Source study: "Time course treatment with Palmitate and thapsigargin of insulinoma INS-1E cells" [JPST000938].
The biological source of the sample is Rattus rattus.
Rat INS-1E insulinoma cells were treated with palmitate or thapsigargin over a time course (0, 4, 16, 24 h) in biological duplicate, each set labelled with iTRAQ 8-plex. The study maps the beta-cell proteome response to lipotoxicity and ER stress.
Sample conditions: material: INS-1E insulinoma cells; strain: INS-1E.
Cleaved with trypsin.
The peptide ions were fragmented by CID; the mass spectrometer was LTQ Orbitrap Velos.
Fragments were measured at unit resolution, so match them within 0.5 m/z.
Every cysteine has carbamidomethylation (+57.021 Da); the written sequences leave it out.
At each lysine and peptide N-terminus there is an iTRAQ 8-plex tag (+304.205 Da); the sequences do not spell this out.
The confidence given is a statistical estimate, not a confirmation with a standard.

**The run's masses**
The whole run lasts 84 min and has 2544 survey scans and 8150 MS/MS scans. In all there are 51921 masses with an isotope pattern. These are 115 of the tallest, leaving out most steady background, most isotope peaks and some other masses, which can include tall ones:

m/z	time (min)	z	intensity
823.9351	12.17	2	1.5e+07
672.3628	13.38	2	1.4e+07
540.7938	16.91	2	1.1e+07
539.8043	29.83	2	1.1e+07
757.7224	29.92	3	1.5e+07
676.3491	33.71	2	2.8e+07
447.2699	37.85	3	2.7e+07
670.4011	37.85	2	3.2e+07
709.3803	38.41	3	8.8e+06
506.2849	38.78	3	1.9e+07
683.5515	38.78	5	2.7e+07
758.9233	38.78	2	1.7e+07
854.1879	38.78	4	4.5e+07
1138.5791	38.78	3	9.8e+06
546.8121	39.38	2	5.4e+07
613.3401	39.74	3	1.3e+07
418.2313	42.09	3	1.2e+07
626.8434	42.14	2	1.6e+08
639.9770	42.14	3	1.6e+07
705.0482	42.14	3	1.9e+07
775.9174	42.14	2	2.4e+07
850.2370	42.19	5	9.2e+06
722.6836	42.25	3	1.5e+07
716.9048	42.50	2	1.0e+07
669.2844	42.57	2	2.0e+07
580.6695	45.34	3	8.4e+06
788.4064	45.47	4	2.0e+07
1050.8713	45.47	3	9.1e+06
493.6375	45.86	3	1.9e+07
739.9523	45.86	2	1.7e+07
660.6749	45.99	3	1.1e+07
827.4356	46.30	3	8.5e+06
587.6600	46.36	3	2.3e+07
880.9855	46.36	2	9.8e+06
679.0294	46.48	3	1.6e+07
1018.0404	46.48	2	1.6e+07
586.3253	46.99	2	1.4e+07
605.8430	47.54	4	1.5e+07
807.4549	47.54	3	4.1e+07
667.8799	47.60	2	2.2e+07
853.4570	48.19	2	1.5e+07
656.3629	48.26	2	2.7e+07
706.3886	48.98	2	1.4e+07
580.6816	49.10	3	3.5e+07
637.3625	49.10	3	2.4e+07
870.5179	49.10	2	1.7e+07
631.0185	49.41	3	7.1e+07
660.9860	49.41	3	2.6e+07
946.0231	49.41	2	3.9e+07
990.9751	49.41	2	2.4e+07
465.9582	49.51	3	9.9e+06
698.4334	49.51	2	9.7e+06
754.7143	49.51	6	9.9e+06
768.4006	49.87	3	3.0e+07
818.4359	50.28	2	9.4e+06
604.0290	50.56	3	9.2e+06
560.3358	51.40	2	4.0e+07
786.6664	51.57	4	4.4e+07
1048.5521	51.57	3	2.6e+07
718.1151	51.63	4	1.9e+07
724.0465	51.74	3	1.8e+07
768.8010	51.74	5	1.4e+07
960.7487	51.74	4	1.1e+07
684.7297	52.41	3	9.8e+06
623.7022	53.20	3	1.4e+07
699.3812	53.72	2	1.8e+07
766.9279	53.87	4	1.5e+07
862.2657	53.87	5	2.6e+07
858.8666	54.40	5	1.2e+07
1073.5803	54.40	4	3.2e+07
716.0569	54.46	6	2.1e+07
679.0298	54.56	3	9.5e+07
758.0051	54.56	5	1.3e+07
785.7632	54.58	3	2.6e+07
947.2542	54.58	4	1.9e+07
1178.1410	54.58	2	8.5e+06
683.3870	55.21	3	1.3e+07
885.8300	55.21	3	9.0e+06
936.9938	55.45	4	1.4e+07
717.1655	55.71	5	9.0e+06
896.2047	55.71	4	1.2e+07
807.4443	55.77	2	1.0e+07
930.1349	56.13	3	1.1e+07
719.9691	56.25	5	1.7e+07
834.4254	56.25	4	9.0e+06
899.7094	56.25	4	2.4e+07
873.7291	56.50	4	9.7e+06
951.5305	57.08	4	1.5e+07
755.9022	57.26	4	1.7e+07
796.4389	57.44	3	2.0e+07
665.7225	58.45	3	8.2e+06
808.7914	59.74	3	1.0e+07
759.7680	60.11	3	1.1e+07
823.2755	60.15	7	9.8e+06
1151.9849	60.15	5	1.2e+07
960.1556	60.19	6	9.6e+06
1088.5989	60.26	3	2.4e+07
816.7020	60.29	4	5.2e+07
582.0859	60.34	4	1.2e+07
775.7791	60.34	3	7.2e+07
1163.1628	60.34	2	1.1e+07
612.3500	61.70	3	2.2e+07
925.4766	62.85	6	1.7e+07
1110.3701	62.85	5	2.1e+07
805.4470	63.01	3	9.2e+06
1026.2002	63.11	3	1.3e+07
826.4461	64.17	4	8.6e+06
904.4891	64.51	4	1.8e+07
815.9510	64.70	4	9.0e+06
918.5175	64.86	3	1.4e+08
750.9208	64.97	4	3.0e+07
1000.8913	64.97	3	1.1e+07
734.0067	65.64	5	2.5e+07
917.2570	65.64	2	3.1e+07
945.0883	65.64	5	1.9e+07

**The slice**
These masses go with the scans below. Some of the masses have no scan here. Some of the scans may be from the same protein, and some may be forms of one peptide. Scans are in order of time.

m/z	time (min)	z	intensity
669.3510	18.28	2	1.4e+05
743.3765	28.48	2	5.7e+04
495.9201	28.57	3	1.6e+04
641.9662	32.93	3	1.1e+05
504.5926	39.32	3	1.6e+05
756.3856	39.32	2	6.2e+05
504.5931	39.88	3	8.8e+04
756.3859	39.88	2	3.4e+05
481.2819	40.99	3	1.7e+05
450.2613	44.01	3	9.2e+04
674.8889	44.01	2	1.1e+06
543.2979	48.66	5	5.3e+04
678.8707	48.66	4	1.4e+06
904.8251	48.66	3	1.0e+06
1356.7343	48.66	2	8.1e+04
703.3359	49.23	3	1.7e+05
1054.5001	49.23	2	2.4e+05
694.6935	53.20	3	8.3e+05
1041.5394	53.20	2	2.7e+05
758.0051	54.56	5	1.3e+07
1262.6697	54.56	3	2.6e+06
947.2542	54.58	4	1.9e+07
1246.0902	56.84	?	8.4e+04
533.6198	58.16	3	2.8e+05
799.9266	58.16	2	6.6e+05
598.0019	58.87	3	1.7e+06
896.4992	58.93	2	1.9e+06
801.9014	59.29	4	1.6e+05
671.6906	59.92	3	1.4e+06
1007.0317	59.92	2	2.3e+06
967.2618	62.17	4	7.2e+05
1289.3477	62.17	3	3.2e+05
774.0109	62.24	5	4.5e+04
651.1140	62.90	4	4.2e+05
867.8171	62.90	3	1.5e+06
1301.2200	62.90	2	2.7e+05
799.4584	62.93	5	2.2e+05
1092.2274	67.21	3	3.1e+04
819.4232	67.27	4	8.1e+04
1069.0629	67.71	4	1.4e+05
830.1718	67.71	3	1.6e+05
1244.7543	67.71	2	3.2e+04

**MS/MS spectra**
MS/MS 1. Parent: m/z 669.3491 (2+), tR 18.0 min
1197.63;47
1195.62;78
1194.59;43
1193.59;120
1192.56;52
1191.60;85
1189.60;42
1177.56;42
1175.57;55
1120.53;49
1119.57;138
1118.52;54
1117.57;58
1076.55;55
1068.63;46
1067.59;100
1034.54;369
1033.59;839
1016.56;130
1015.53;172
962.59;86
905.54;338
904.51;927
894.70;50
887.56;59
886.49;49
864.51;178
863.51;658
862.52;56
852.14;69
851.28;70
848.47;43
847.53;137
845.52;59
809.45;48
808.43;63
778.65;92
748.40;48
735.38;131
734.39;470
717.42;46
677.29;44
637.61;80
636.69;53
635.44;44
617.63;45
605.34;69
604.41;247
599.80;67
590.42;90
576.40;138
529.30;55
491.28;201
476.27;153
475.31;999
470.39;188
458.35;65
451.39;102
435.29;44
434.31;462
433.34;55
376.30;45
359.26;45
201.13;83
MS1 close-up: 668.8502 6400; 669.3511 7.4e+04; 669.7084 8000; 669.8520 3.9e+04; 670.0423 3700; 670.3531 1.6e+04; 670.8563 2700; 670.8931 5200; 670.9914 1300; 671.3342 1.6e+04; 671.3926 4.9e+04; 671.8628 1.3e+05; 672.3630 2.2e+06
Peak labels:
mz,ion
376.30,y3+
475.31,y4+
590.42,y5+
677.29,y6+
734.39,y7+
847.53,y8+
904.51,y9+
434.31,b1+
491.28,b2+
604.41,b3+
748.40,b5+
863.51,b6+
962.59,b7+
1076.55,b8+
359.26,y3-NH3+
458.35,y4-NH3+
717.42,y7-NH3+
886.49,y9-H2O+
887.56,y9-NH3+
845.52,b6-H2O+
576.40,a3+
435.29,b1+ iso1
476.27,y4+ iso1
605.34,b3+ iso1
735.38,y7+ iso1
848.47,y8+ iso1
864.51,b6+ iso1
905.54,y9+ iso1
Rank 1: EGLGSDVNSR
Confidence: 99%
Close rivals: n/a

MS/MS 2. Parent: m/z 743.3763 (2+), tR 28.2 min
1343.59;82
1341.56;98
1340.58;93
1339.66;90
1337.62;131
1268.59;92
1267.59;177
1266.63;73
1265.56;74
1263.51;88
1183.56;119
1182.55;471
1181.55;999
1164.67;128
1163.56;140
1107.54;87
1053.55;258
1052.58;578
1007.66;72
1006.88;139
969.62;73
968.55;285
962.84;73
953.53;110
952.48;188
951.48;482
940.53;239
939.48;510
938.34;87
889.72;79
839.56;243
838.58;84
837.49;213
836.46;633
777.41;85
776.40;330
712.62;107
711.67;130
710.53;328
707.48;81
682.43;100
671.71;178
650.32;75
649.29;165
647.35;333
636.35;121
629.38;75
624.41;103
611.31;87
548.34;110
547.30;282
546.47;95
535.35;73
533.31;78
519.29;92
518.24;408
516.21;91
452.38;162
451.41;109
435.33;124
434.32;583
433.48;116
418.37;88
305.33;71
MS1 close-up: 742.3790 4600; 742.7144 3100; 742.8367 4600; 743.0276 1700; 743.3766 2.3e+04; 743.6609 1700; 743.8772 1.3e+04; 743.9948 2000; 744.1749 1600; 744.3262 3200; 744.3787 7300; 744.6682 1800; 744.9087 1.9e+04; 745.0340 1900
Peak labels:
mz,ion
518.24,y4+
647.35,y5+
776.40,y6+
939.48,y7+
1052.58,y8+
434.32,b1+
547.30,b2+
710.53,b3+
839.56,b4+
968.55,b5+
629.38,y5-H2O+
682.43,a3+
435.33,b1+ iso1
519.29,y4+ iso1
548.34,b2+ iso1
711.67,b3+ iso1
777.41,y6+ iso1
940.53,y7+ iso1
969.62,b5+ iso1
1053.55,y8+ iso1
Rank 1: ELYEESQQR
Confidence: 99%
Close rivals: n/a

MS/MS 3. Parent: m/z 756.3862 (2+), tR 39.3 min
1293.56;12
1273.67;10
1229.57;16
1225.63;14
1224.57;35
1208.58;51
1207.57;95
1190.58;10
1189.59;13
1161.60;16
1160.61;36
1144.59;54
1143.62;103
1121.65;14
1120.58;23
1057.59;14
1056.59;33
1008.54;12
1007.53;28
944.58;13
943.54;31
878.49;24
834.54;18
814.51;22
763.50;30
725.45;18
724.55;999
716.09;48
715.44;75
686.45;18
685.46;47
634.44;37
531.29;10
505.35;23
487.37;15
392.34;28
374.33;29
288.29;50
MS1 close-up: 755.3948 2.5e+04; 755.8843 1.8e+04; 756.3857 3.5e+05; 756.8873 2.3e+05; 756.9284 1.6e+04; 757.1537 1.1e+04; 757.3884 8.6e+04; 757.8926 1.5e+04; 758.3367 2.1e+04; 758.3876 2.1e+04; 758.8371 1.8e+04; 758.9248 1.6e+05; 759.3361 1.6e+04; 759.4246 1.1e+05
Peak labels:
mz,ion
288.29,y2+
878.49,y7+
1007.53,y8+
1120.58,y9+
392.34,b1+
505.35,b2+
634.44,b3+
763.50,b4+
834.54,b5+
1224.57,b8+
487.37,b2-H2O+
1207.57,b8-NH3+
1008.54,y8+ iso1
1121.65,y9+ iso1
1208.58,b8-NH3+ iso1
1225.63,b8+ iso1
Rank 1: SIEEAM[Oxidation]NEIR
Confidence: 90%
Close rivals: n/a

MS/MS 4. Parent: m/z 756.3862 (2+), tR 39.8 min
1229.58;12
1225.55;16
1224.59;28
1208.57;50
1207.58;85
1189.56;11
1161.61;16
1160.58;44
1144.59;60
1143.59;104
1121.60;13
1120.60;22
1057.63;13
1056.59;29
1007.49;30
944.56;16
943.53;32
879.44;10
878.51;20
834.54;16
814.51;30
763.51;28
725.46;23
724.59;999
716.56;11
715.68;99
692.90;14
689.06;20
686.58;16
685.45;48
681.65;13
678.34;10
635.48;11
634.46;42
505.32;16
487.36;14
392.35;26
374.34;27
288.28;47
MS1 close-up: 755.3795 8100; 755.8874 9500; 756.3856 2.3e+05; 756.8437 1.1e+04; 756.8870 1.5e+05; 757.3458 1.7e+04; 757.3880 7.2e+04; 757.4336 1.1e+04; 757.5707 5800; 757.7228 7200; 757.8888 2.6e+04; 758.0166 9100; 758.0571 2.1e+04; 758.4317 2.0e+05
The same precursor as scan 3. The peaks in common include that scan's b1+, b3+, b4+, b5+, b8+, y2+, y8+ and y9+.
Peak labels:
mz,ion
288.28,y2+
1007.49,y8+
1120.60,y9+
392.35,b1+
634.46,b3+
763.51,b4+
834.54,b5+
1224.59,b8+
487.36,b2-H2O+
1207.58,b8-NH3+
635.48,b3+ iso1
1121.60,y9+ iso1
1208.57,b8-NH3+ iso1
1225.55,b8+ iso1
Rank 1: SIEEAM[Oxidation]NEIR
Confidence: 90%
Close rivals: n/a

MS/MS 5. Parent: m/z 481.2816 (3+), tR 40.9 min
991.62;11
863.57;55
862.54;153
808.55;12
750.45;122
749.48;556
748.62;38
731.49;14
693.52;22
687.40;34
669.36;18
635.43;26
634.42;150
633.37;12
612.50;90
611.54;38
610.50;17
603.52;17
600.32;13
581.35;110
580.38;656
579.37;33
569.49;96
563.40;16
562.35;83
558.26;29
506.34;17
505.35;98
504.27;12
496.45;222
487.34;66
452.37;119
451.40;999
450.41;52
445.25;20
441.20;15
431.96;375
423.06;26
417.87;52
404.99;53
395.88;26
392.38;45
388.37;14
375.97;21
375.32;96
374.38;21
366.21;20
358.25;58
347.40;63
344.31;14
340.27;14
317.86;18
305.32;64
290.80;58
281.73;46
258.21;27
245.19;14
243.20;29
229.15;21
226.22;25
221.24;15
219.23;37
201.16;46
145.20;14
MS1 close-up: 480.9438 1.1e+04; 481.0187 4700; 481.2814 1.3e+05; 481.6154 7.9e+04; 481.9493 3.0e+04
Peak labels:
mz,ion
451.40,y1+
226.22,y1++
580.38,y2+
290.80,y2++
693.52,y3+
347.40,y3++
808.55,y4+
404.99,y4++
392.38,b1+
505.35,b2+
634.42,b3+
749.48,b4+
375.32,b4++
862.54,b5+
431.96,b5++
496.45,b6++
562.35,y2-H2O+
395.88,y4-H2O++
366.21,b4-H2O++
452.37,y1+ iso1
506.34,b2+ iso1
563.40,y2-H2O+ iso1
581.35,y2+ iso1
635.43,b3+ iso1
750.45,b4+ iso1
863.57,b5+ iso1
Rank 1: SLEDLEK
Confidence: 50%
Close rivals: SIEDIEK, 50%
The sequence fits with Ile and with Leu.

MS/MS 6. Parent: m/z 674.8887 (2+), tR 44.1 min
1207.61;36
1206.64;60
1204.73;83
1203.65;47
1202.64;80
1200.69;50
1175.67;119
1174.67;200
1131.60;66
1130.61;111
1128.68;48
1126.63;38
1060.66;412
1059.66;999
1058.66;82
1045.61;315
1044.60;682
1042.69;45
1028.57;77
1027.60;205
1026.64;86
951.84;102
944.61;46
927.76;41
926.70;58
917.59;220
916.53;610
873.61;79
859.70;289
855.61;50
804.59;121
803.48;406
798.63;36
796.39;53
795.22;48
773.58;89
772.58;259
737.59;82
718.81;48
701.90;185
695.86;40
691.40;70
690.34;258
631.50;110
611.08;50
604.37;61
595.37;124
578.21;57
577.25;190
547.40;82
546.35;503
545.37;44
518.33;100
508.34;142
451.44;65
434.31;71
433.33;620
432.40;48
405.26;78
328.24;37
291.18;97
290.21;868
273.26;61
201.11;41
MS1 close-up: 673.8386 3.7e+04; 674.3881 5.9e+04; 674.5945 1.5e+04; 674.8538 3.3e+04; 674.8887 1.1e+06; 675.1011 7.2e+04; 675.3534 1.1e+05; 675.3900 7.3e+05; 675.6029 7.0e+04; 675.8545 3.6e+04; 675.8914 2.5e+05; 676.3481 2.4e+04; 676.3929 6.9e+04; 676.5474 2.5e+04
Peak labels:
mz,ion
290.21,y2+
577.25,y5+
690.34,y6+
803.48,y7+
916.53,y8+
433.33,b1+
546.35,b2+
772.58,b4+
873.61,b5+
944.61,b6+
1059.66,b7+
1174.67,b8+
855.61,b5-H2O+
926.70,b6-H2O+
1042.69,b7-NH3+
518.33,a2+
631.50,a3+
434.31,b1+ iso1
547.40,b2+ iso1
578.21,y5+ iso1
691.40,y6+ iso1
773.58,b4+ iso1
804.59,y7+ iso1
917.59,y8+ iso1
927.76,b6-H2O+ iso1
1060.66,b7+ iso1
1175.67,b8+ iso1
Rank 1: QLLLTADDR
Confidence: 99%
Close rivals: n/a

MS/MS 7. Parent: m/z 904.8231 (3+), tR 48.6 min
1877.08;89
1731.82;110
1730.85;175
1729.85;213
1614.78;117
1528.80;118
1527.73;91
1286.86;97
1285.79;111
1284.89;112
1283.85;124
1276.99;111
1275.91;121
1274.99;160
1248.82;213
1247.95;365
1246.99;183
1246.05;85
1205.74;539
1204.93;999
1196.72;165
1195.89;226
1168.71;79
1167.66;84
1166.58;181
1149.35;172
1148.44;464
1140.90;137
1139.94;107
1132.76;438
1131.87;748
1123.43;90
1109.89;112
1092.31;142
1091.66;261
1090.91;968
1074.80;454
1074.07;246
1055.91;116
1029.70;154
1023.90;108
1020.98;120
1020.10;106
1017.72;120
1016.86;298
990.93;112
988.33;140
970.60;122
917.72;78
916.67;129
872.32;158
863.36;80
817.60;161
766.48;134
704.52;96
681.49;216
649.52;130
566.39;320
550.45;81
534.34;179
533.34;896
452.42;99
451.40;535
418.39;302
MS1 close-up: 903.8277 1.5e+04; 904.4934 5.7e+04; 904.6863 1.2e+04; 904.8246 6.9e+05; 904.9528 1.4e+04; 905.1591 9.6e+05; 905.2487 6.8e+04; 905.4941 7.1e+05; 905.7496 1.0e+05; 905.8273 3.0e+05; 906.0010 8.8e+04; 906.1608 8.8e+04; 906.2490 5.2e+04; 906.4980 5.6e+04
Peak labels:
mz,ion
451.40,y1+
566.39,y2+
681.49,y3+
970.60,y6+
1166.58,y8+
1527.73,y11+
1090.91,y17++
1148.44,y18++
418.39,b1+
533.34,b2+
704.52,b4+
817.60,b5+
916.67,b6+
1029.70,b7+
872.32,b13++
1016.86,b16++
1074.07,b17++
1131.87,b18++
452.42,y1+ iso1
534.34,b2+ iso1
917.72,b6+ iso1
1167.66,y8+ iso1
Rank 1: IDGNLVIRPYTPVSSDDDK
Confidence: 99%
Close rivals: n/a

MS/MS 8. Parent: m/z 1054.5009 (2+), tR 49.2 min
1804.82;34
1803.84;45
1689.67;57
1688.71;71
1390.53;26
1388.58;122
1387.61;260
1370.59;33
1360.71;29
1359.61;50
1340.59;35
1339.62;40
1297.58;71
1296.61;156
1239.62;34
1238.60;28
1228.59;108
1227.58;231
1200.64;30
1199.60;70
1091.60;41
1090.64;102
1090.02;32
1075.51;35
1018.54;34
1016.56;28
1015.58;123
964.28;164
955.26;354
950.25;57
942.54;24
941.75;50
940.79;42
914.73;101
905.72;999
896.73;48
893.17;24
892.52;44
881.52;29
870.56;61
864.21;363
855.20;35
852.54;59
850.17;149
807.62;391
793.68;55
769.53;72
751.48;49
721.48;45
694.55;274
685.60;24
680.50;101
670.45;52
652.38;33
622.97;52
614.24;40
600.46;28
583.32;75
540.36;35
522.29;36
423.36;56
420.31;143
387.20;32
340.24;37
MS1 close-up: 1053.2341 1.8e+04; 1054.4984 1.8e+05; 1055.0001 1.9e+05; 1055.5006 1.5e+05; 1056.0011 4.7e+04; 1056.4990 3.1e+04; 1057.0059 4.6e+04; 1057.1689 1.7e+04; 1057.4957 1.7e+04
Peak labels:
mz,ion
721.48,y6+
881.52,y7+
1018.54,y8+
1075.51,y9+
1238.60,y10+
1339.62,y11+
1688.71,y14+
420.31,b1+
583.32,b2+
769.53,b4+
870.56,b5+
1090.64,b7+
1227.58,b8+
1387.61,b9+
694.55,b9++
807.62,b11++
864.21,b12++
914.73,b13++
964.28,b14++
652.38,b3-H2O+
751.48,b4-H2O+
852.54,b5-H2O+
1015.58,b6-H2O+
905.72,b13-H2O++
955.26,b14-H2O++
1199.60,a8+
1359.61,a9+
1016.56,b6-H2O+ iso1
1091.60,b7+ iso1
1228.59,b8+ iso1
1340.59,y11+ iso1
1388.58,b9+ iso1
1689.67,y14+ iso1
Rank 1: DYSVTYGHCPEITVY
Confidence: 99%
Close rivals: n/a

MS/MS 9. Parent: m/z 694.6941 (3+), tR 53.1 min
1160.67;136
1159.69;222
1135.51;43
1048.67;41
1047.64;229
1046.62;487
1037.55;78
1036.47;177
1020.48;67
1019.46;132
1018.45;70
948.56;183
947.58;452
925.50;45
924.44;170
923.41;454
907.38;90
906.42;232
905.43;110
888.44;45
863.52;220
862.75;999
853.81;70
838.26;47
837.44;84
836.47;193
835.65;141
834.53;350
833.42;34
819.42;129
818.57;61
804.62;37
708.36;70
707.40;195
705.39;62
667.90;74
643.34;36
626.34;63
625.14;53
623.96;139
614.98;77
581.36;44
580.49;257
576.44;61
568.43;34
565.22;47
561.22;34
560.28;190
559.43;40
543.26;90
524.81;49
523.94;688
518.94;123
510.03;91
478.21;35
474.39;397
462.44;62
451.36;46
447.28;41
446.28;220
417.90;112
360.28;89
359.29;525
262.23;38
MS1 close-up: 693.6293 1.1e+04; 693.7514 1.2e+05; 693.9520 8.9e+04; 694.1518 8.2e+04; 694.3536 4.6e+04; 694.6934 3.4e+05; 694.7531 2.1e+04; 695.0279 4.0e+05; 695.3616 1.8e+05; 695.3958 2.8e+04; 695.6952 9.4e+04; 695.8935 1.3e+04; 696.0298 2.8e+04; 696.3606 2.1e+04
Peak labels:
mz,ion
262.23,y2+
359.29,y3+
446.28,y4+
560.28,y5+
707.40,y6+
836.47,y7+
923.41,y8+
462.44,y8++
1036.47,y9+
518.94,y9++
1135.51,y10+
568.43,y10++
576.44,b3+
705.39,b4+
834.53,b5+
417.90,b5++
947.58,b6+
474.39,b6++
1046.62,b7+
523.94,b7++
1159.69,b8+
580.49,b8++
623.96,b9++
862.75,b13++
543.26,y5-NH3+
905.43,y8-H2O+
906.42,y8-NH3+
1019.46,y9-NH3+
614.98,b9-H2O++
819.42,y7-NH3+ or b12++
360.28,y3+ iso1
447.28,y4+ iso1
561.22,y5+ iso1
708.36,y6+ iso1
835.65,b5+ iso1
837.44,y7+ iso1
907.38,y8-NH3+ iso1
924.44,y8+ iso1
948.56,b6+ iso1
1020.48,y9-NH3+ iso1
1037.55,y9+ iso1
1047.64,b7+ iso1
1160.67,b8+ iso1
Rank 1: TGLEELVLSEM[Oxidation]NSPSR
Confidence: 99%
Close rivals: n/a

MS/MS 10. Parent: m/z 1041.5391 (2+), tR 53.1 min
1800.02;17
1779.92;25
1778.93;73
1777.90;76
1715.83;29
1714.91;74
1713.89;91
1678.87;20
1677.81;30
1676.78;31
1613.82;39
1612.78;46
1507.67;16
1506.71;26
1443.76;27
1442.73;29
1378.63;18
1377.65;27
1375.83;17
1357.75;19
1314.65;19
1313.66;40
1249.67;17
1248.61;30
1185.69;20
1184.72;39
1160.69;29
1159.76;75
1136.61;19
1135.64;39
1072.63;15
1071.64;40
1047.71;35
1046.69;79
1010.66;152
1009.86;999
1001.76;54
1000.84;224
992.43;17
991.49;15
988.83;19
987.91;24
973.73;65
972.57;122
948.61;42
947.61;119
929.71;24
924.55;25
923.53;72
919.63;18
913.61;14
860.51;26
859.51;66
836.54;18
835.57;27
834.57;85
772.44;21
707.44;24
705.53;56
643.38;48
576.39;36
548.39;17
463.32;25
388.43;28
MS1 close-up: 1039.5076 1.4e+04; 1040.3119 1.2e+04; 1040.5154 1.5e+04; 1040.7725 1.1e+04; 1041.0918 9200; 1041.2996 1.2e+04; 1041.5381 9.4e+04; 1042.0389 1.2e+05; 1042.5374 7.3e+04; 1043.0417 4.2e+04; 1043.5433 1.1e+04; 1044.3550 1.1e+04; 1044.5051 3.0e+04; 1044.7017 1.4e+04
Same neutral mass as scan 9, in a different charge state and at about the same time. The peaks in common include scan 9's b4+, b5+, b6+, b7+, b8+, y6+, y8+ and y10+.
Peak labels:
mz,ion
707.44,y6+
923.53,y8+
1135.64,y10+
1248.61,y11+
1377.65,y12+
1506.71,y13+
1676.78,y15+
463.32,b2+
576.39,b3+
705.53,b4+
834.57,b5+
947.61,b6+
1046.69,b7+
1159.76,b8+
1375.83,b10+
929.71,b6-H2O+
835.57,b5+ iso1
924.55,y8+ iso1
948.61,b6+ iso1
1047.71,b7+ iso1
1136.61,y10+ iso1
1160.69,b8+ iso1
1249.67,y11+ iso1
1378.63,y12+ iso1
1507.67,y13+ iso1
1677.81,y15+ iso1
Rank 1: TGLEELVLSEM[Oxidation]NSPSR
Confidence: 99%
Close rivals: n/a

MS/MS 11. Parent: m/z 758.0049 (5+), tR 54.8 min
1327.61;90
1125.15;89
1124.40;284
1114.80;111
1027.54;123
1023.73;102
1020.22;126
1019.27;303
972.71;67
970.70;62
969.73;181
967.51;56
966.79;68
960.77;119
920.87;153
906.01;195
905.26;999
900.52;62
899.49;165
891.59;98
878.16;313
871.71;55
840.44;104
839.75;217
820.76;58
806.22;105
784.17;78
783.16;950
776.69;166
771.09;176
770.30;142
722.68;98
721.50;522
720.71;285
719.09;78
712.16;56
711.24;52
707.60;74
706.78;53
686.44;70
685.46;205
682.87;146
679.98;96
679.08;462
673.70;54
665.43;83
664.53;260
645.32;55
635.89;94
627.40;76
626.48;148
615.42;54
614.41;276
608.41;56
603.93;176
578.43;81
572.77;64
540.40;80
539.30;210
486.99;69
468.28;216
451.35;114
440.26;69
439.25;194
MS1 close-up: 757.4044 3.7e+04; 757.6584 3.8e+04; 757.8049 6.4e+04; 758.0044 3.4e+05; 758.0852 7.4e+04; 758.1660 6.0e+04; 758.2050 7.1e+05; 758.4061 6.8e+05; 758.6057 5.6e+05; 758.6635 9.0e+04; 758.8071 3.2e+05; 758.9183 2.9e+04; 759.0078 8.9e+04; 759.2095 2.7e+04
Peak labels:
mz,ion
972.71,y5+
486.99,y5++
572.77,y7++
679.08,y9++
905.26,y13++
969.73,y14++
1019.27,y15++
1124.40,y17++
783.16,y18+++
839.75,y20+++
878.16,y21+++
920.87,y22+++
468.28,b1+
539.30,b2+
626.48,b3+
899.49,b5+
1027.54,b6+
1327.61,b9+
664.53,b9++
608.41,b3-H2O+
540.40,b2+ iso1
627.40,b3+ iso1
900.52,b5+ iso1
Rank 1: YASICQQN[Deamidated]GIVPIVEPEILPDGDHDLKR
Confidence: 95%
Close rivals: n/a

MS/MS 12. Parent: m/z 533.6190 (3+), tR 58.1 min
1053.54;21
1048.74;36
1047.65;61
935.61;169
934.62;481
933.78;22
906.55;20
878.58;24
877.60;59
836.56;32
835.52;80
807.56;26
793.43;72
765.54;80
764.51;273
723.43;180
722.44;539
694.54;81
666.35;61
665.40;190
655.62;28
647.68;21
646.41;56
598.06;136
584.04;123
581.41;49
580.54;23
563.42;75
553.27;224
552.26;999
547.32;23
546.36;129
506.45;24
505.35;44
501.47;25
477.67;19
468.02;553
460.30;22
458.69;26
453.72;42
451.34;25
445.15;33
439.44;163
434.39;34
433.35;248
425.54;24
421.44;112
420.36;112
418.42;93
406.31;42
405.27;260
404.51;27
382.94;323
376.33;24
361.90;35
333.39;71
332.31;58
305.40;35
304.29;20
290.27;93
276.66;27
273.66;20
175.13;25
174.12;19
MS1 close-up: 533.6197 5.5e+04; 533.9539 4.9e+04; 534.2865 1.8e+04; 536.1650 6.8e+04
Peak labels:
mz,ion
175.13,y1+
290.27,y2+
405.27,y3+
552.26,y4+
276.66,y4++
665.40,y5+
333.39,y5++
722.44,y6+
361.90,y6++
835.52,y7+
418.42,y7++
1053.54,y8+
584.04,y9++
433.35,b1+
546.36,b2+
764.51,b3+
382.94,b3++
877.60,b4+
439.44,b4++
934.62,b5+
468.02,b5++
1047.65,b6+
598.06,b7++
655.62,b8++
646.41,b8-H2O++
406.31,y3+ iso1
434.39,b1+ iso1
547.32,b2+ iso1
553.27,y4+ iso1
666.35,y5+ iso1
723.43,y6+ iso1
765.54,b3+ iso1
836.56,y7+ iso1
878.58,b4+ iso1
935.61,b5+ iso1
1048.74,b6+ iso1
Rank 1: QIW[Dioxidation]LGLFDDR
Confidence: 90%
Close rivals: n/a

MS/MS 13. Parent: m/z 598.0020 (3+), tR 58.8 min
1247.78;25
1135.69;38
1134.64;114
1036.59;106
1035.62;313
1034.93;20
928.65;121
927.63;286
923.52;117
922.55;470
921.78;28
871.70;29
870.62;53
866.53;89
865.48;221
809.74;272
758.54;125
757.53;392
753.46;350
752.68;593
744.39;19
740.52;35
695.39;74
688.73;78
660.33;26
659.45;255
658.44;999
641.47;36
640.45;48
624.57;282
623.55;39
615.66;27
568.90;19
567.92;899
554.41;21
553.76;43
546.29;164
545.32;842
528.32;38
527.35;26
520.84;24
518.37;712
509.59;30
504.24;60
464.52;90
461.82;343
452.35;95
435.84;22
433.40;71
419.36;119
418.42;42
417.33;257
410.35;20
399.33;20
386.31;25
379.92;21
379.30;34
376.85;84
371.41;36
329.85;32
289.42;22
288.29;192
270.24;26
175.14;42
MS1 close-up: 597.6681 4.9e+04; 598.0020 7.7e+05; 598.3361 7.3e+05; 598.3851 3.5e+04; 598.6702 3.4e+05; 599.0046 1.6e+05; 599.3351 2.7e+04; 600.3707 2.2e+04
Peak labels:
mz,ion
175.14,y1+
288.29,y2+
417.33,y3+
545.32,y4+
658.44,y5+
329.85,y5++
757.53,y6+
379.30,y6++
870.62,y7+
435.84,y7++
927.63,y8+
464.52,y8++
520.84,y9++
452.35,b1+
695.39,b3+
376.85,b4++
865.48,b5+
922.55,b6+
461.82,b6++
1035.62,b7+
518.37,b7++
1134.64,b8+
567.92,b8++
1247.78,b9+
624.57,b9++
752.68,b11++
809.74,b12++
270.24,y2-H2O+
399.33,y3-H2O+
527.35,y4-H2O+
528.32,y4-NH3+
640.45,y5-H2O+
740.52,y6-NH3+
418.42,y3+ iso1
546.29,y4+ iso1
659.45,y5+ iso1
758.54,y6+ iso1
866.53,b5+ iso1
871.70,y7+ iso1
923.52,b6+ iso1
928.65,y8+ iso1
1036.59,b7+ iso1
1135.69,b8+ iso1
Rank 1: M[Oxidation]DQGIGLVLQELR
Confidence: 99%
Close rivals: n/a

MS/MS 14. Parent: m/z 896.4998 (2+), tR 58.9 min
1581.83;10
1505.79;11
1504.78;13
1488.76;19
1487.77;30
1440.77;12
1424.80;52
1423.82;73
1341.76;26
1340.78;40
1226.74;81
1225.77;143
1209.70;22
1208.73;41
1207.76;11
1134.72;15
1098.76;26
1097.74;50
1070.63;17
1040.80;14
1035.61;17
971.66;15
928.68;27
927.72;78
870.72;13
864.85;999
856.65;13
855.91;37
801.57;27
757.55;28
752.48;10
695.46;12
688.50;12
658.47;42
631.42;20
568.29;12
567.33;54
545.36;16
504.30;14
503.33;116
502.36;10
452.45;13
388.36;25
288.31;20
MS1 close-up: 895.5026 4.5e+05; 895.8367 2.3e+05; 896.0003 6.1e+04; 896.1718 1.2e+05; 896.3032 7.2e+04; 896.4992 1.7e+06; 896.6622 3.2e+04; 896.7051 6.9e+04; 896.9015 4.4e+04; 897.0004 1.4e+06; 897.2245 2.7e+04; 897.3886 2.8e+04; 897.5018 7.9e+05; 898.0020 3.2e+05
The same neutral mass as scan 13, at another charge and at about the same time. The peaks in common include scan 13's b7+, b8+, y2+, y4+, y5+, y6+ and y8+.
Peak labels:
mz,ion
288.31,y2+
545.36,y4+
658.47,y5+
757.55,y6+
927.72,y8+
1097.74,y10+
1225.77,y11+
1340.78,y12+
567.33,b2+
1035.61,b7+
1134.72,b8+
1207.76,y11-H2O+
1208.73,y11-NH3+
1487.77,b11-NH3+
568.29,b2+ iso1
928.68,y8+ iso1
1098.76,y10+ iso1
1209.70,y11-NH3+ iso1
1226.74,y11+ iso1
1341.76,y12+ iso1
1488.76,b11-NH3+ iso1
Rank 1: M[Oxidation]DQGIGLVLQELR
Confidence: 99%
Close rivals: n/a

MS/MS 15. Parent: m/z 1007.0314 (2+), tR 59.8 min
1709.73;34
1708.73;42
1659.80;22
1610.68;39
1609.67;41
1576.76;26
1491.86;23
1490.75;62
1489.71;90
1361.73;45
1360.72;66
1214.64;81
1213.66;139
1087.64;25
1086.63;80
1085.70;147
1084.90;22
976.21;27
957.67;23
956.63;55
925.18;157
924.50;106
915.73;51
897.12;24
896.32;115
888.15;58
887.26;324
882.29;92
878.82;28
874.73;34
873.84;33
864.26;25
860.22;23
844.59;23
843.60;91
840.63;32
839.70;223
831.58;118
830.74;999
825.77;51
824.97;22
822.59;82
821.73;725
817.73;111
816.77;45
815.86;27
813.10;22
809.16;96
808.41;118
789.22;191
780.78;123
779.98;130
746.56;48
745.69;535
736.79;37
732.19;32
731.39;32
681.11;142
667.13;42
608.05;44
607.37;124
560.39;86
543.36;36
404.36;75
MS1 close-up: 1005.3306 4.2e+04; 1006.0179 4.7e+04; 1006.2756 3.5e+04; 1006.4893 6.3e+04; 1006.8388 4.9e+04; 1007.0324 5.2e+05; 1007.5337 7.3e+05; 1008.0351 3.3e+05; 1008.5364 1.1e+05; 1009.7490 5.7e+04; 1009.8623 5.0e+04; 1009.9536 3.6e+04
Peak labels:
mz,ion
1609.67,y14+
404.36,b1+
560.39,b2+
843.60,b5+
956.63,b6+
1085.70,b7+
1213.66,b8+
607.37,b8++
1360.72,b9+
681.11,b9++
1489.71,b10+
745.69,b10++
1576.76,b11+
789.22,b11++
839.70,b12++
896.32,b13++
924.50,b14++
543.36,b2-NH3+
1659.80,b12-H2O+
887.26,b13-H2O++
844.59,b5+ iso1
957.67,b6+ iso1
1086.63,b7+ iso1
1214.64,b8+ iso1
1361.73,b9+ iso1
1490.75,b10+ iso1
1610.68,y14+ iso1
Rank 1: VRPGELEQFESTIGF
Confidence: 99%
Close rivals: n/a

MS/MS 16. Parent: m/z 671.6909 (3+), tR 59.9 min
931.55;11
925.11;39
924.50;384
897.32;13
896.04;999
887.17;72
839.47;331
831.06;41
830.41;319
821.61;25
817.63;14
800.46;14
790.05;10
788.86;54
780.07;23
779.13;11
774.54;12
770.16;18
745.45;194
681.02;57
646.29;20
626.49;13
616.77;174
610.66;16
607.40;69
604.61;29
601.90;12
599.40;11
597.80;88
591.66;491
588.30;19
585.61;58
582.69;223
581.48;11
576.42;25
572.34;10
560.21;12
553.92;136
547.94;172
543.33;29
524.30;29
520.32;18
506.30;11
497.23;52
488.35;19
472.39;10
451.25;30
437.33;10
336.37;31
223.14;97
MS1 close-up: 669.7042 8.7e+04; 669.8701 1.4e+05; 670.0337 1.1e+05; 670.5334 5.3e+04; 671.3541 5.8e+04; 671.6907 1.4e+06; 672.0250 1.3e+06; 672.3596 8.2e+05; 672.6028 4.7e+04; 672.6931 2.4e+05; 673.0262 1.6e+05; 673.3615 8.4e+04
The same neutral mass as scan 15, in a different charge state and at about the same time. Recurring here: that scan's b8++, b9++, b10++, b11++, b12++, b13++ and b14++.
Peak labels:
mz,ion
223.14,y2+
336.37,y3+
524.30,y5+
607.40,b8++
681.02,b9++
745.45,b10++
788.86,b11++
839.47,b12++
896.04,b13++
924.50,b14++
780.07,b11-H2O++
830.41,b12-H2O++
887.17,b13-H2O++
Rank 1: VRPGELEQFESTIGF
Confidence: 99%
Close rivals: n/a

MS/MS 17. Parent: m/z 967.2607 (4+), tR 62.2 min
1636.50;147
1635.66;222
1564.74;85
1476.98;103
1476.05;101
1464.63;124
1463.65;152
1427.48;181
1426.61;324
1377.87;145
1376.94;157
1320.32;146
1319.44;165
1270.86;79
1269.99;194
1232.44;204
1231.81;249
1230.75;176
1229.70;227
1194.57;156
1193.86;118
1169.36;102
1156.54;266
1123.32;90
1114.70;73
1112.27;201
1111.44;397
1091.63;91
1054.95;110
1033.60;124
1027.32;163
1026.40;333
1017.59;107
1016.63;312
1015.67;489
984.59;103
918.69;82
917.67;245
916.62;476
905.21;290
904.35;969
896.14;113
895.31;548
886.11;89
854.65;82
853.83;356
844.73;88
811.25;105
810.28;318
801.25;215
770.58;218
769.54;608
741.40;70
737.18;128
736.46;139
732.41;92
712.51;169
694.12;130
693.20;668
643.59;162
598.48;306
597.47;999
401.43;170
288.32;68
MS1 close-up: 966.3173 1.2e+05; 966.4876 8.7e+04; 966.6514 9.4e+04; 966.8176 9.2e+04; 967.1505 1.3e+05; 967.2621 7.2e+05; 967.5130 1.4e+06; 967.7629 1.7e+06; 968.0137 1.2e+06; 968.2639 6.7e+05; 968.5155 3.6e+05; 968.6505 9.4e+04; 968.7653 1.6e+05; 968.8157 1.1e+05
Peak labels:
mz,ion
288.32,y2+
401.43,y3+
597.47,y5+
712.51,y6+
769.54,y7+
916.62,y8+
1015.67,y9+
1114.70,y10+
1229.70,y11+
643.59,b9++
693.20,b10++
736.46,b11++
810.28,b12++
853.83,b13++
904.35,b14++
1026.40,b16++
1054.95,b17++
1111.44,b18++
1269.99,b21++
1319.44,b22++
1376.94,b23++
1426.61,b24++
1476.05,b25++
1635.66,b28++
598.48,y5+ iso1
770.58,y7+ iso1
917.67,y8+ iso1
1016.63,y9+ iso1
1230.75,y11+ iso1
Rank 1: QLSRPLSQAVSFSTPFGLDSDVDVVM[Oxidation]GDPVLLR
Confidence: 99%
Close rivals: n/a

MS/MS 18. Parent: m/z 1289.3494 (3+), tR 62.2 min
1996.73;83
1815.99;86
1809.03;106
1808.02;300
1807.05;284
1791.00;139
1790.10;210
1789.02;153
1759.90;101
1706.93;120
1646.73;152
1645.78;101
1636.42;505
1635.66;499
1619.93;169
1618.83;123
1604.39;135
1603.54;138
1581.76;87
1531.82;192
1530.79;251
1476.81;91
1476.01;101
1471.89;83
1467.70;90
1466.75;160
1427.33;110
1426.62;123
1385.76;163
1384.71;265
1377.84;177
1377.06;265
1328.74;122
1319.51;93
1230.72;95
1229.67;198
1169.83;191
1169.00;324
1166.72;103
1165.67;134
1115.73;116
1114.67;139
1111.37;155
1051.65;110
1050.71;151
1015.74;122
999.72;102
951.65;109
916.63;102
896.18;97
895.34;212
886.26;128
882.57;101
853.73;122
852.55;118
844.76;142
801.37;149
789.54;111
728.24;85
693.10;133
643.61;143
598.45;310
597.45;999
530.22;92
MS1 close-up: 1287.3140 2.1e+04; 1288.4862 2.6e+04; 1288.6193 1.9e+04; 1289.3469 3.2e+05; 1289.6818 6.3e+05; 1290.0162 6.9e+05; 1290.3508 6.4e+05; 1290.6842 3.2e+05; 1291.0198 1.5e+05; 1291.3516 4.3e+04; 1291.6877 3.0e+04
The same neutral mass as scan 17, in a different charge state and at about the same time. Recurring here: that scan's b22++, b23++, b25++, b28++, y5+, y8+, y10+ and y11+.
Peak labels:
mz,ion
597.45,y5+
916.63,y8+
1114.67,y10+
1229.67,y11+
1328.74,y12+
1530.79,y14+
1645.78,y15+
1815.99,y17+
789.54,b4+
999.72,b6+
643.61,b9++
1384.71,b10+
693.10,b10++
1471.89,b11+
1618.83,b12+
853.73,b13++
1807.05,b14+
1111.37,b18++
1169.00,b19++
1319.51,b22++
1377.06,b23++
1476.01,b25++
1635.66,b28++
1790.10,b31++
1789.02,b14-H2O+
1466.75,b25-H2O++
598.45,y5+ iso1
1115.73,y10+ iso1
1230.72,y11+ iso1
1385.76,b10+ iso1
1531.82,y14+ iso1
1808.02,b14+ iso1
Rank 1: QLSRPLSQAVSFSTPFGLDSDVDVVM[Oxidation]GDPVLLR
Confidence: 99%
Close rivals: n/a

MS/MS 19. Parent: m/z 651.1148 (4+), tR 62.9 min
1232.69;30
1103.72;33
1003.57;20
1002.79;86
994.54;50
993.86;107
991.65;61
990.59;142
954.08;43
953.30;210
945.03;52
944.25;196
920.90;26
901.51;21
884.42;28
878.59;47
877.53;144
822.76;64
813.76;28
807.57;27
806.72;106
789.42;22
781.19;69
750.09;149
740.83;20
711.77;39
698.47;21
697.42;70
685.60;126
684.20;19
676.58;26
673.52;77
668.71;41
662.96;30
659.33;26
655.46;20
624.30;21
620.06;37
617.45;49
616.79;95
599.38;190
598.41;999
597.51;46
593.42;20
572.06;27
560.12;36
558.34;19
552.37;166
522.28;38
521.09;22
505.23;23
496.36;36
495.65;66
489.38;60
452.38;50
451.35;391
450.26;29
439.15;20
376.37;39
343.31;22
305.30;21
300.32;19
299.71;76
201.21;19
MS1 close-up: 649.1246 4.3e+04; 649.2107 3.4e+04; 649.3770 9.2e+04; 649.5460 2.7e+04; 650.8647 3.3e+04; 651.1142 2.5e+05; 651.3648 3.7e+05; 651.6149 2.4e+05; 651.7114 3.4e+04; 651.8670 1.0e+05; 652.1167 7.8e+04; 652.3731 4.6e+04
Peak labels:
mz,ion
451.35,y1+
598.41,y2+
299.71,y2++
697.42,y3+
685.60,y9++
750.09,y10++
806.72,y11++
376.37,b1+
489.38,b2+
877.53,b5+
990.59,b6+
1103.72,b7+
552.37,b7++
1232.69,b8+
616.79,b8++
673.52,b9++
953.30,b14++
1002.79,b15++
944.25,b14-H2O++
993.86,b15-H2O++
452.38,y1+ iso1
599.38,y2+ iso1
698.47,y3+ iso1
878.59,b5+ iso1
991.65,b6+ iso1
Rank 1: ALCLDLLELNTTNEVFK
Confidence: 99%
Close rivals: n/a

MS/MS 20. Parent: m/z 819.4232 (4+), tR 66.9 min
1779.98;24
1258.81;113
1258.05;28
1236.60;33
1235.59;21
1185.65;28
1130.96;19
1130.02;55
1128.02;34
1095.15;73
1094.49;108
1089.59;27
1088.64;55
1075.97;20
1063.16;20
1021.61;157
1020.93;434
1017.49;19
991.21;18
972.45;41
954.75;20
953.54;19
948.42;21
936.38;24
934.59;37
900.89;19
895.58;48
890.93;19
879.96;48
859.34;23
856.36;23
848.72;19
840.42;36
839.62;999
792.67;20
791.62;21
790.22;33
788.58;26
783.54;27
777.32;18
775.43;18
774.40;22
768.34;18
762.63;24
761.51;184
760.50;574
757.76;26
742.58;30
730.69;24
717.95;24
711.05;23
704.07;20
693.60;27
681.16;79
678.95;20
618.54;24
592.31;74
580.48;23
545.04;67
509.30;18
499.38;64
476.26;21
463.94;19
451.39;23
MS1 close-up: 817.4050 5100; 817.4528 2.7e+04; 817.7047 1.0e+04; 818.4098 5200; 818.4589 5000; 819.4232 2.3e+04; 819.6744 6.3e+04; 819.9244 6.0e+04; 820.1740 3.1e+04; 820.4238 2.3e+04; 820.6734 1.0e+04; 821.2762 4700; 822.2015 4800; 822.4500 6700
Peak labels:
mz,ion
859.34,y15++
1020.93,y18++
1094.49,y19++
592.31,b3+
760.50,b5+
1017.49,b7+
1088.64,b8+
1235.59,b9+
742.58,b5-H2O+
761.51,b5+ iso1
1089.59,b8+ iso1
Rank 1: SAEPAPCAFPPELLESLALRFEAPDSR
Confidence: 90%
Close rivals: n/a

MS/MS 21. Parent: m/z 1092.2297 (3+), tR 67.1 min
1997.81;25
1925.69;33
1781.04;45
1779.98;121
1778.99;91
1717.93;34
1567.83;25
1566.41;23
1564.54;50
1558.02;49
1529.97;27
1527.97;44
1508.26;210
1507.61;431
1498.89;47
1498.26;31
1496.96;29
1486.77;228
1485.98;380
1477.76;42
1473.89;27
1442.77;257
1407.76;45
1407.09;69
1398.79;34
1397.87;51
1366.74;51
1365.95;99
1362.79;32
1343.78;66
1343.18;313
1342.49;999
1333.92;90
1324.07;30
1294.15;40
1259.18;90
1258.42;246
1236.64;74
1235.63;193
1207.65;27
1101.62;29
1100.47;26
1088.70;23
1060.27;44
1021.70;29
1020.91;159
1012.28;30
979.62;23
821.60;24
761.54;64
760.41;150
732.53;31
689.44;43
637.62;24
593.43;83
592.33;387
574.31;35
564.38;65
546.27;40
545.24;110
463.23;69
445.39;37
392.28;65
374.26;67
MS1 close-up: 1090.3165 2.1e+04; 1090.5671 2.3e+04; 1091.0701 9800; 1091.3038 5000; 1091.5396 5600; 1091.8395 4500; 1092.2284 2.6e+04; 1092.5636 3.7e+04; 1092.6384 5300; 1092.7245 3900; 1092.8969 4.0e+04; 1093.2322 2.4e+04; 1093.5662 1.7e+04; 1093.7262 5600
The same neutral mass as scan 20, at another charge and at about the same time. The peaks in common include that scan's b3+, b5+, b9+ and y18++.
Peak labels:
mz,ion
545.24,y5+
1020.91,y18++
1258.42,y22++
1294.15,y23++
1342.49,y24++
392.28,b1+
463.23,b2+
592.33,b3+
689.44,b4+
760.41,b5+
1235.63,b9+
1365.95,b22++
1507.61,b25++
1343.78,y12-H2O+
1397.87,y25-H2O++
574.31,b3-H2O+
1498.26,b25-H2O++
564.38,a3+
1207.65,a9+
546.27,y5+ iso1
593.43,b3+ iso1
761.54,b5+ iso1
1236.64,b9+ iso1
Rank 1: SAEPAPCAFPPELLESLALRFEAPDSR
Confidence: 90%
Close rivals: n/a

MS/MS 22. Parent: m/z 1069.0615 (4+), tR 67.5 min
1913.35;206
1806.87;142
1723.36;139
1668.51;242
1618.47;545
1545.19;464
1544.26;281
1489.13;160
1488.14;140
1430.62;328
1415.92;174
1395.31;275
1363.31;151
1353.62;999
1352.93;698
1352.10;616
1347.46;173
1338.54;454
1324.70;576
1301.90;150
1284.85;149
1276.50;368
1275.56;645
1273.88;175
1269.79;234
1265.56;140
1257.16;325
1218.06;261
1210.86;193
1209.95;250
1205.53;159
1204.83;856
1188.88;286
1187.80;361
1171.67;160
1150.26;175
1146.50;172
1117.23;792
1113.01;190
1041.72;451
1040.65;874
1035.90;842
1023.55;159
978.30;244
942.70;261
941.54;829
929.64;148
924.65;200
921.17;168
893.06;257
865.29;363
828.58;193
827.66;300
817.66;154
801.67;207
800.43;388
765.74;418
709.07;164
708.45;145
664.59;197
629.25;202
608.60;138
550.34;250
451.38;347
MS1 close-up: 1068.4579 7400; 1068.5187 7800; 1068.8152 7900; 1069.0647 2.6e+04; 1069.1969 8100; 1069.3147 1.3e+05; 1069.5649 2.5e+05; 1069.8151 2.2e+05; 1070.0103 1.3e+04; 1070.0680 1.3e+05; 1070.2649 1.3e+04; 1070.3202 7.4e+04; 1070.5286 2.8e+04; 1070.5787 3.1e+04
Peak labels: no assignments
Rank 1: no confident match

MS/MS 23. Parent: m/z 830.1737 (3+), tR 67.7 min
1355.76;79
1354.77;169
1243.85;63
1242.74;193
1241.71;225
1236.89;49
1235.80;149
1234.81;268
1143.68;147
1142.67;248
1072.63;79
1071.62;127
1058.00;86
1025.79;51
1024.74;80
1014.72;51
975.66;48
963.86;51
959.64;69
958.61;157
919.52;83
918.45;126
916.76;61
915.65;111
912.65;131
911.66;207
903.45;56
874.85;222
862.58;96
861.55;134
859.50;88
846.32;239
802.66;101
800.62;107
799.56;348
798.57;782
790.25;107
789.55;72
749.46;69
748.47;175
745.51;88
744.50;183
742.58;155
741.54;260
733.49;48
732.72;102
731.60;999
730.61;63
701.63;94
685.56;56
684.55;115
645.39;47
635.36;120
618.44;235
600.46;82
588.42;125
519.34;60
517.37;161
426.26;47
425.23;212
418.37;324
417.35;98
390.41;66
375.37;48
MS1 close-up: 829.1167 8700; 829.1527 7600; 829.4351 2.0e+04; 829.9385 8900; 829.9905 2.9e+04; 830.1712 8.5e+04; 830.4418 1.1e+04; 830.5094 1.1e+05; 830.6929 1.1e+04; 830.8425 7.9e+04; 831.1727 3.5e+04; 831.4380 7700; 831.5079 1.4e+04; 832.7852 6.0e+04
Peak labels:
mz,ion
375.37,y3+
684.55,y6+
741.54,y7+
798.57,y8+
911.66,y9+
1234.81,y12+
418.37,b1+
519.34,b2+
618.44,b3+
731.60,b4+
789.55,b12++
846.32,b13++
874.85,b14++
1058.00,b18++
600.46,b3-H2O+
390.41,a1+
802.66,a5+
1024.74,y10+ or b7+
685.56,y6+ iso1
732.72,b4+ iso1
742.58,y7+ iso1
799.56,y8+ iso1
912.65,y9+ iso1
1235.80,y12+ iso1
Rank 1: LTVLVPPDDPIILGGPVISLR
Confidence: 99%
Close rivals: n/a

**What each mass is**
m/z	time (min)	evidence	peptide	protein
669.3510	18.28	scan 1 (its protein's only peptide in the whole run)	EGLGSDVNSR	Elp5 (rests on one peptide)
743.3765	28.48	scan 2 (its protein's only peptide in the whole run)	ELYEESQQR	Ttc3 (rests on one peptide)
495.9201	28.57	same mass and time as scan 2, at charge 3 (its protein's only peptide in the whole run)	ELYEESQQR	Ttc3 (rests on one peptide)
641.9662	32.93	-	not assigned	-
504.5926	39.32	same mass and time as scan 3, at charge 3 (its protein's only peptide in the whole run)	SIEEAM[Oxidation]NEIR	Spag7 (rests on one peptide)
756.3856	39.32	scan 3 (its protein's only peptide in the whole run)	SIEEAM[Oxidation]NEIR	Spag7 (rests on one peptide)
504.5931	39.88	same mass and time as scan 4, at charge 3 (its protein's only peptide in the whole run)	SIEEAM[Oxidation]NEIR	Spag7 (rests on one peptide)
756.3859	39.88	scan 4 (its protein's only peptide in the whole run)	SIEEAM[Oxidation]NEIR	Spag7 (rests on one peptide)
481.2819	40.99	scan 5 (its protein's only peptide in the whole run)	SLEDLEK (I or L uncertain)	Inpp5f (rests on one peptide)
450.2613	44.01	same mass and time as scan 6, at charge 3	QLLLTADDR	Aldoa
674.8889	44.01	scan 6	QLLLTADDR	Aldoa
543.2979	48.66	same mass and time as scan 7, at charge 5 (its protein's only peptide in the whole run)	IDGNLVIRPYTPVSSDDDK	Cyb5r3 (rests on one peptide)
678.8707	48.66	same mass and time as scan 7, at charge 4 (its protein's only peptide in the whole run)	IDGNLVIRPYTPVSSDDDK	Cyb5r3 (rests on one peptide)
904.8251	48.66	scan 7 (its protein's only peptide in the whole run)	IDGNLVIRPYTPVSSDDDK	Cyb5r3 (rests on one peptide)
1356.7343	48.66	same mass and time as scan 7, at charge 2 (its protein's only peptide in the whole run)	IDGNLVIRPYTPVSSDDDK	Cyb5r3 (rests on one peptide)
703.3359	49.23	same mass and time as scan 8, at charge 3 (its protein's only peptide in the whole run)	DYSVTYGHCPEITVY	Cpd (rests on one peptide)
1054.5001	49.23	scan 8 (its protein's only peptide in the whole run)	DYSVTYGHCPEITVY	Cpd (rests on one peptide)
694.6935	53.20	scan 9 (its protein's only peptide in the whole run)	TGLEELVLSEM[Oxidation]NSPSR	Gripap1 (rests on one peptide)
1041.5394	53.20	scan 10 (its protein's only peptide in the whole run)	TGLEELVLSEM[Oxidation]NSPSR	Gripap1 (rests on one peptide)
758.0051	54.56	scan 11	YASICQQN[Deamidated]GIVPIVEPEILPDGDHDLKR	Aldoa (or a close relative)
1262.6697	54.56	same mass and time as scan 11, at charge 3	YASICQQN[Deamidated]GIVPIVEPEILPDGDHDLKR	Aldoa (or a close relative)
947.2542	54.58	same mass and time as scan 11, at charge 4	YASICQQN[Deamidated]GIVPIVEPEILPDGDHDLKR	Aldoa (or a close relative)
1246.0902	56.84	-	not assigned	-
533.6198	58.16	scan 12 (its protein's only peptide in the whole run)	QIW[Dioxidation]LGLFDDR	Agfg1 (rests on one peptide)
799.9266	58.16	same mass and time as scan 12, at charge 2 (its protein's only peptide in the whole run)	QIW[Dioxidation]LGLFDDR	Agfg1 (rests on one peptide)
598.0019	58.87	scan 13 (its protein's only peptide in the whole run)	M[Oxidation]DQGIGLVLQELR	Sgsh (rests on one peptide)
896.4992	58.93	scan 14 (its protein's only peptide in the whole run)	M[Oxidation]DQGIGLVLQELR	Sgsh (rests on one peptide)
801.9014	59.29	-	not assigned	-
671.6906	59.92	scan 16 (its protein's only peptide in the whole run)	VRPGELEQFESTIGF	Epb41l2 (rests on one peptide)
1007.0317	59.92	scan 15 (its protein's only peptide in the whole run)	VRPGELEQFESTIGF	Epb41l2 (rests on one peptide)
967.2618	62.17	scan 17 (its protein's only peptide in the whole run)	QLSRPLSQAVSFSTPFGLDSDVDVVM[Oxidation]GDPVLLR	Camsap3 (rests on one peptide)
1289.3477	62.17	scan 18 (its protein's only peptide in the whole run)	QLSRPLSQAVSFSTPFGLDSDVDVVM[Oxidation]GDPVLLR	Camsap3 (rests on one peptide)
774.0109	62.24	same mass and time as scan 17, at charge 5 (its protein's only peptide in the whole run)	QLSRPLSQAVSFSTPFGLDSDVDVVM[Oxidation]GDPVLLR	Camsap3 (rests on one peptide)
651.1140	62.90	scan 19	ALCLDLLELNTTNEVFK	Utrn
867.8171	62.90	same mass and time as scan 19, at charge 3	ALCLDLLELNTTNEVFK	Utrn
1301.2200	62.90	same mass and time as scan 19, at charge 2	ALCLDLLELNTTNEVFK	Utrn
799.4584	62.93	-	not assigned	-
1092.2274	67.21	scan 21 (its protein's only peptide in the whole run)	SAEPAPCAFPPELLESLALRFEAPDSR	Kti12 (rests on one peptide)
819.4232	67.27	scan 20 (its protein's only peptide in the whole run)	SAEPAPCAFPPELLESLALRFEAPDSR	Kti12 (rests on one peptide)
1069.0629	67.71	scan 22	not assigned	-
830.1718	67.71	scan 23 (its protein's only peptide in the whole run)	LTVLVPPDDPIILGGPVISLR	Kirrel3 (rests on one peptide)
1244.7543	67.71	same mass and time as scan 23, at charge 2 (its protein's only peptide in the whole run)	LTVLVPPDDPIILGGPVISLR	Kirrel3 (rests on one peptide)

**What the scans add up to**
- Scans 6 and 11: 2 peptides of Fructose-bisphosphate aldolase A (Aldoa, P05065, Rattus norvegicus). These scans cover residues 61-69 and 174-201 of its 364 residues. 1 of the peptides could also come from a close relative.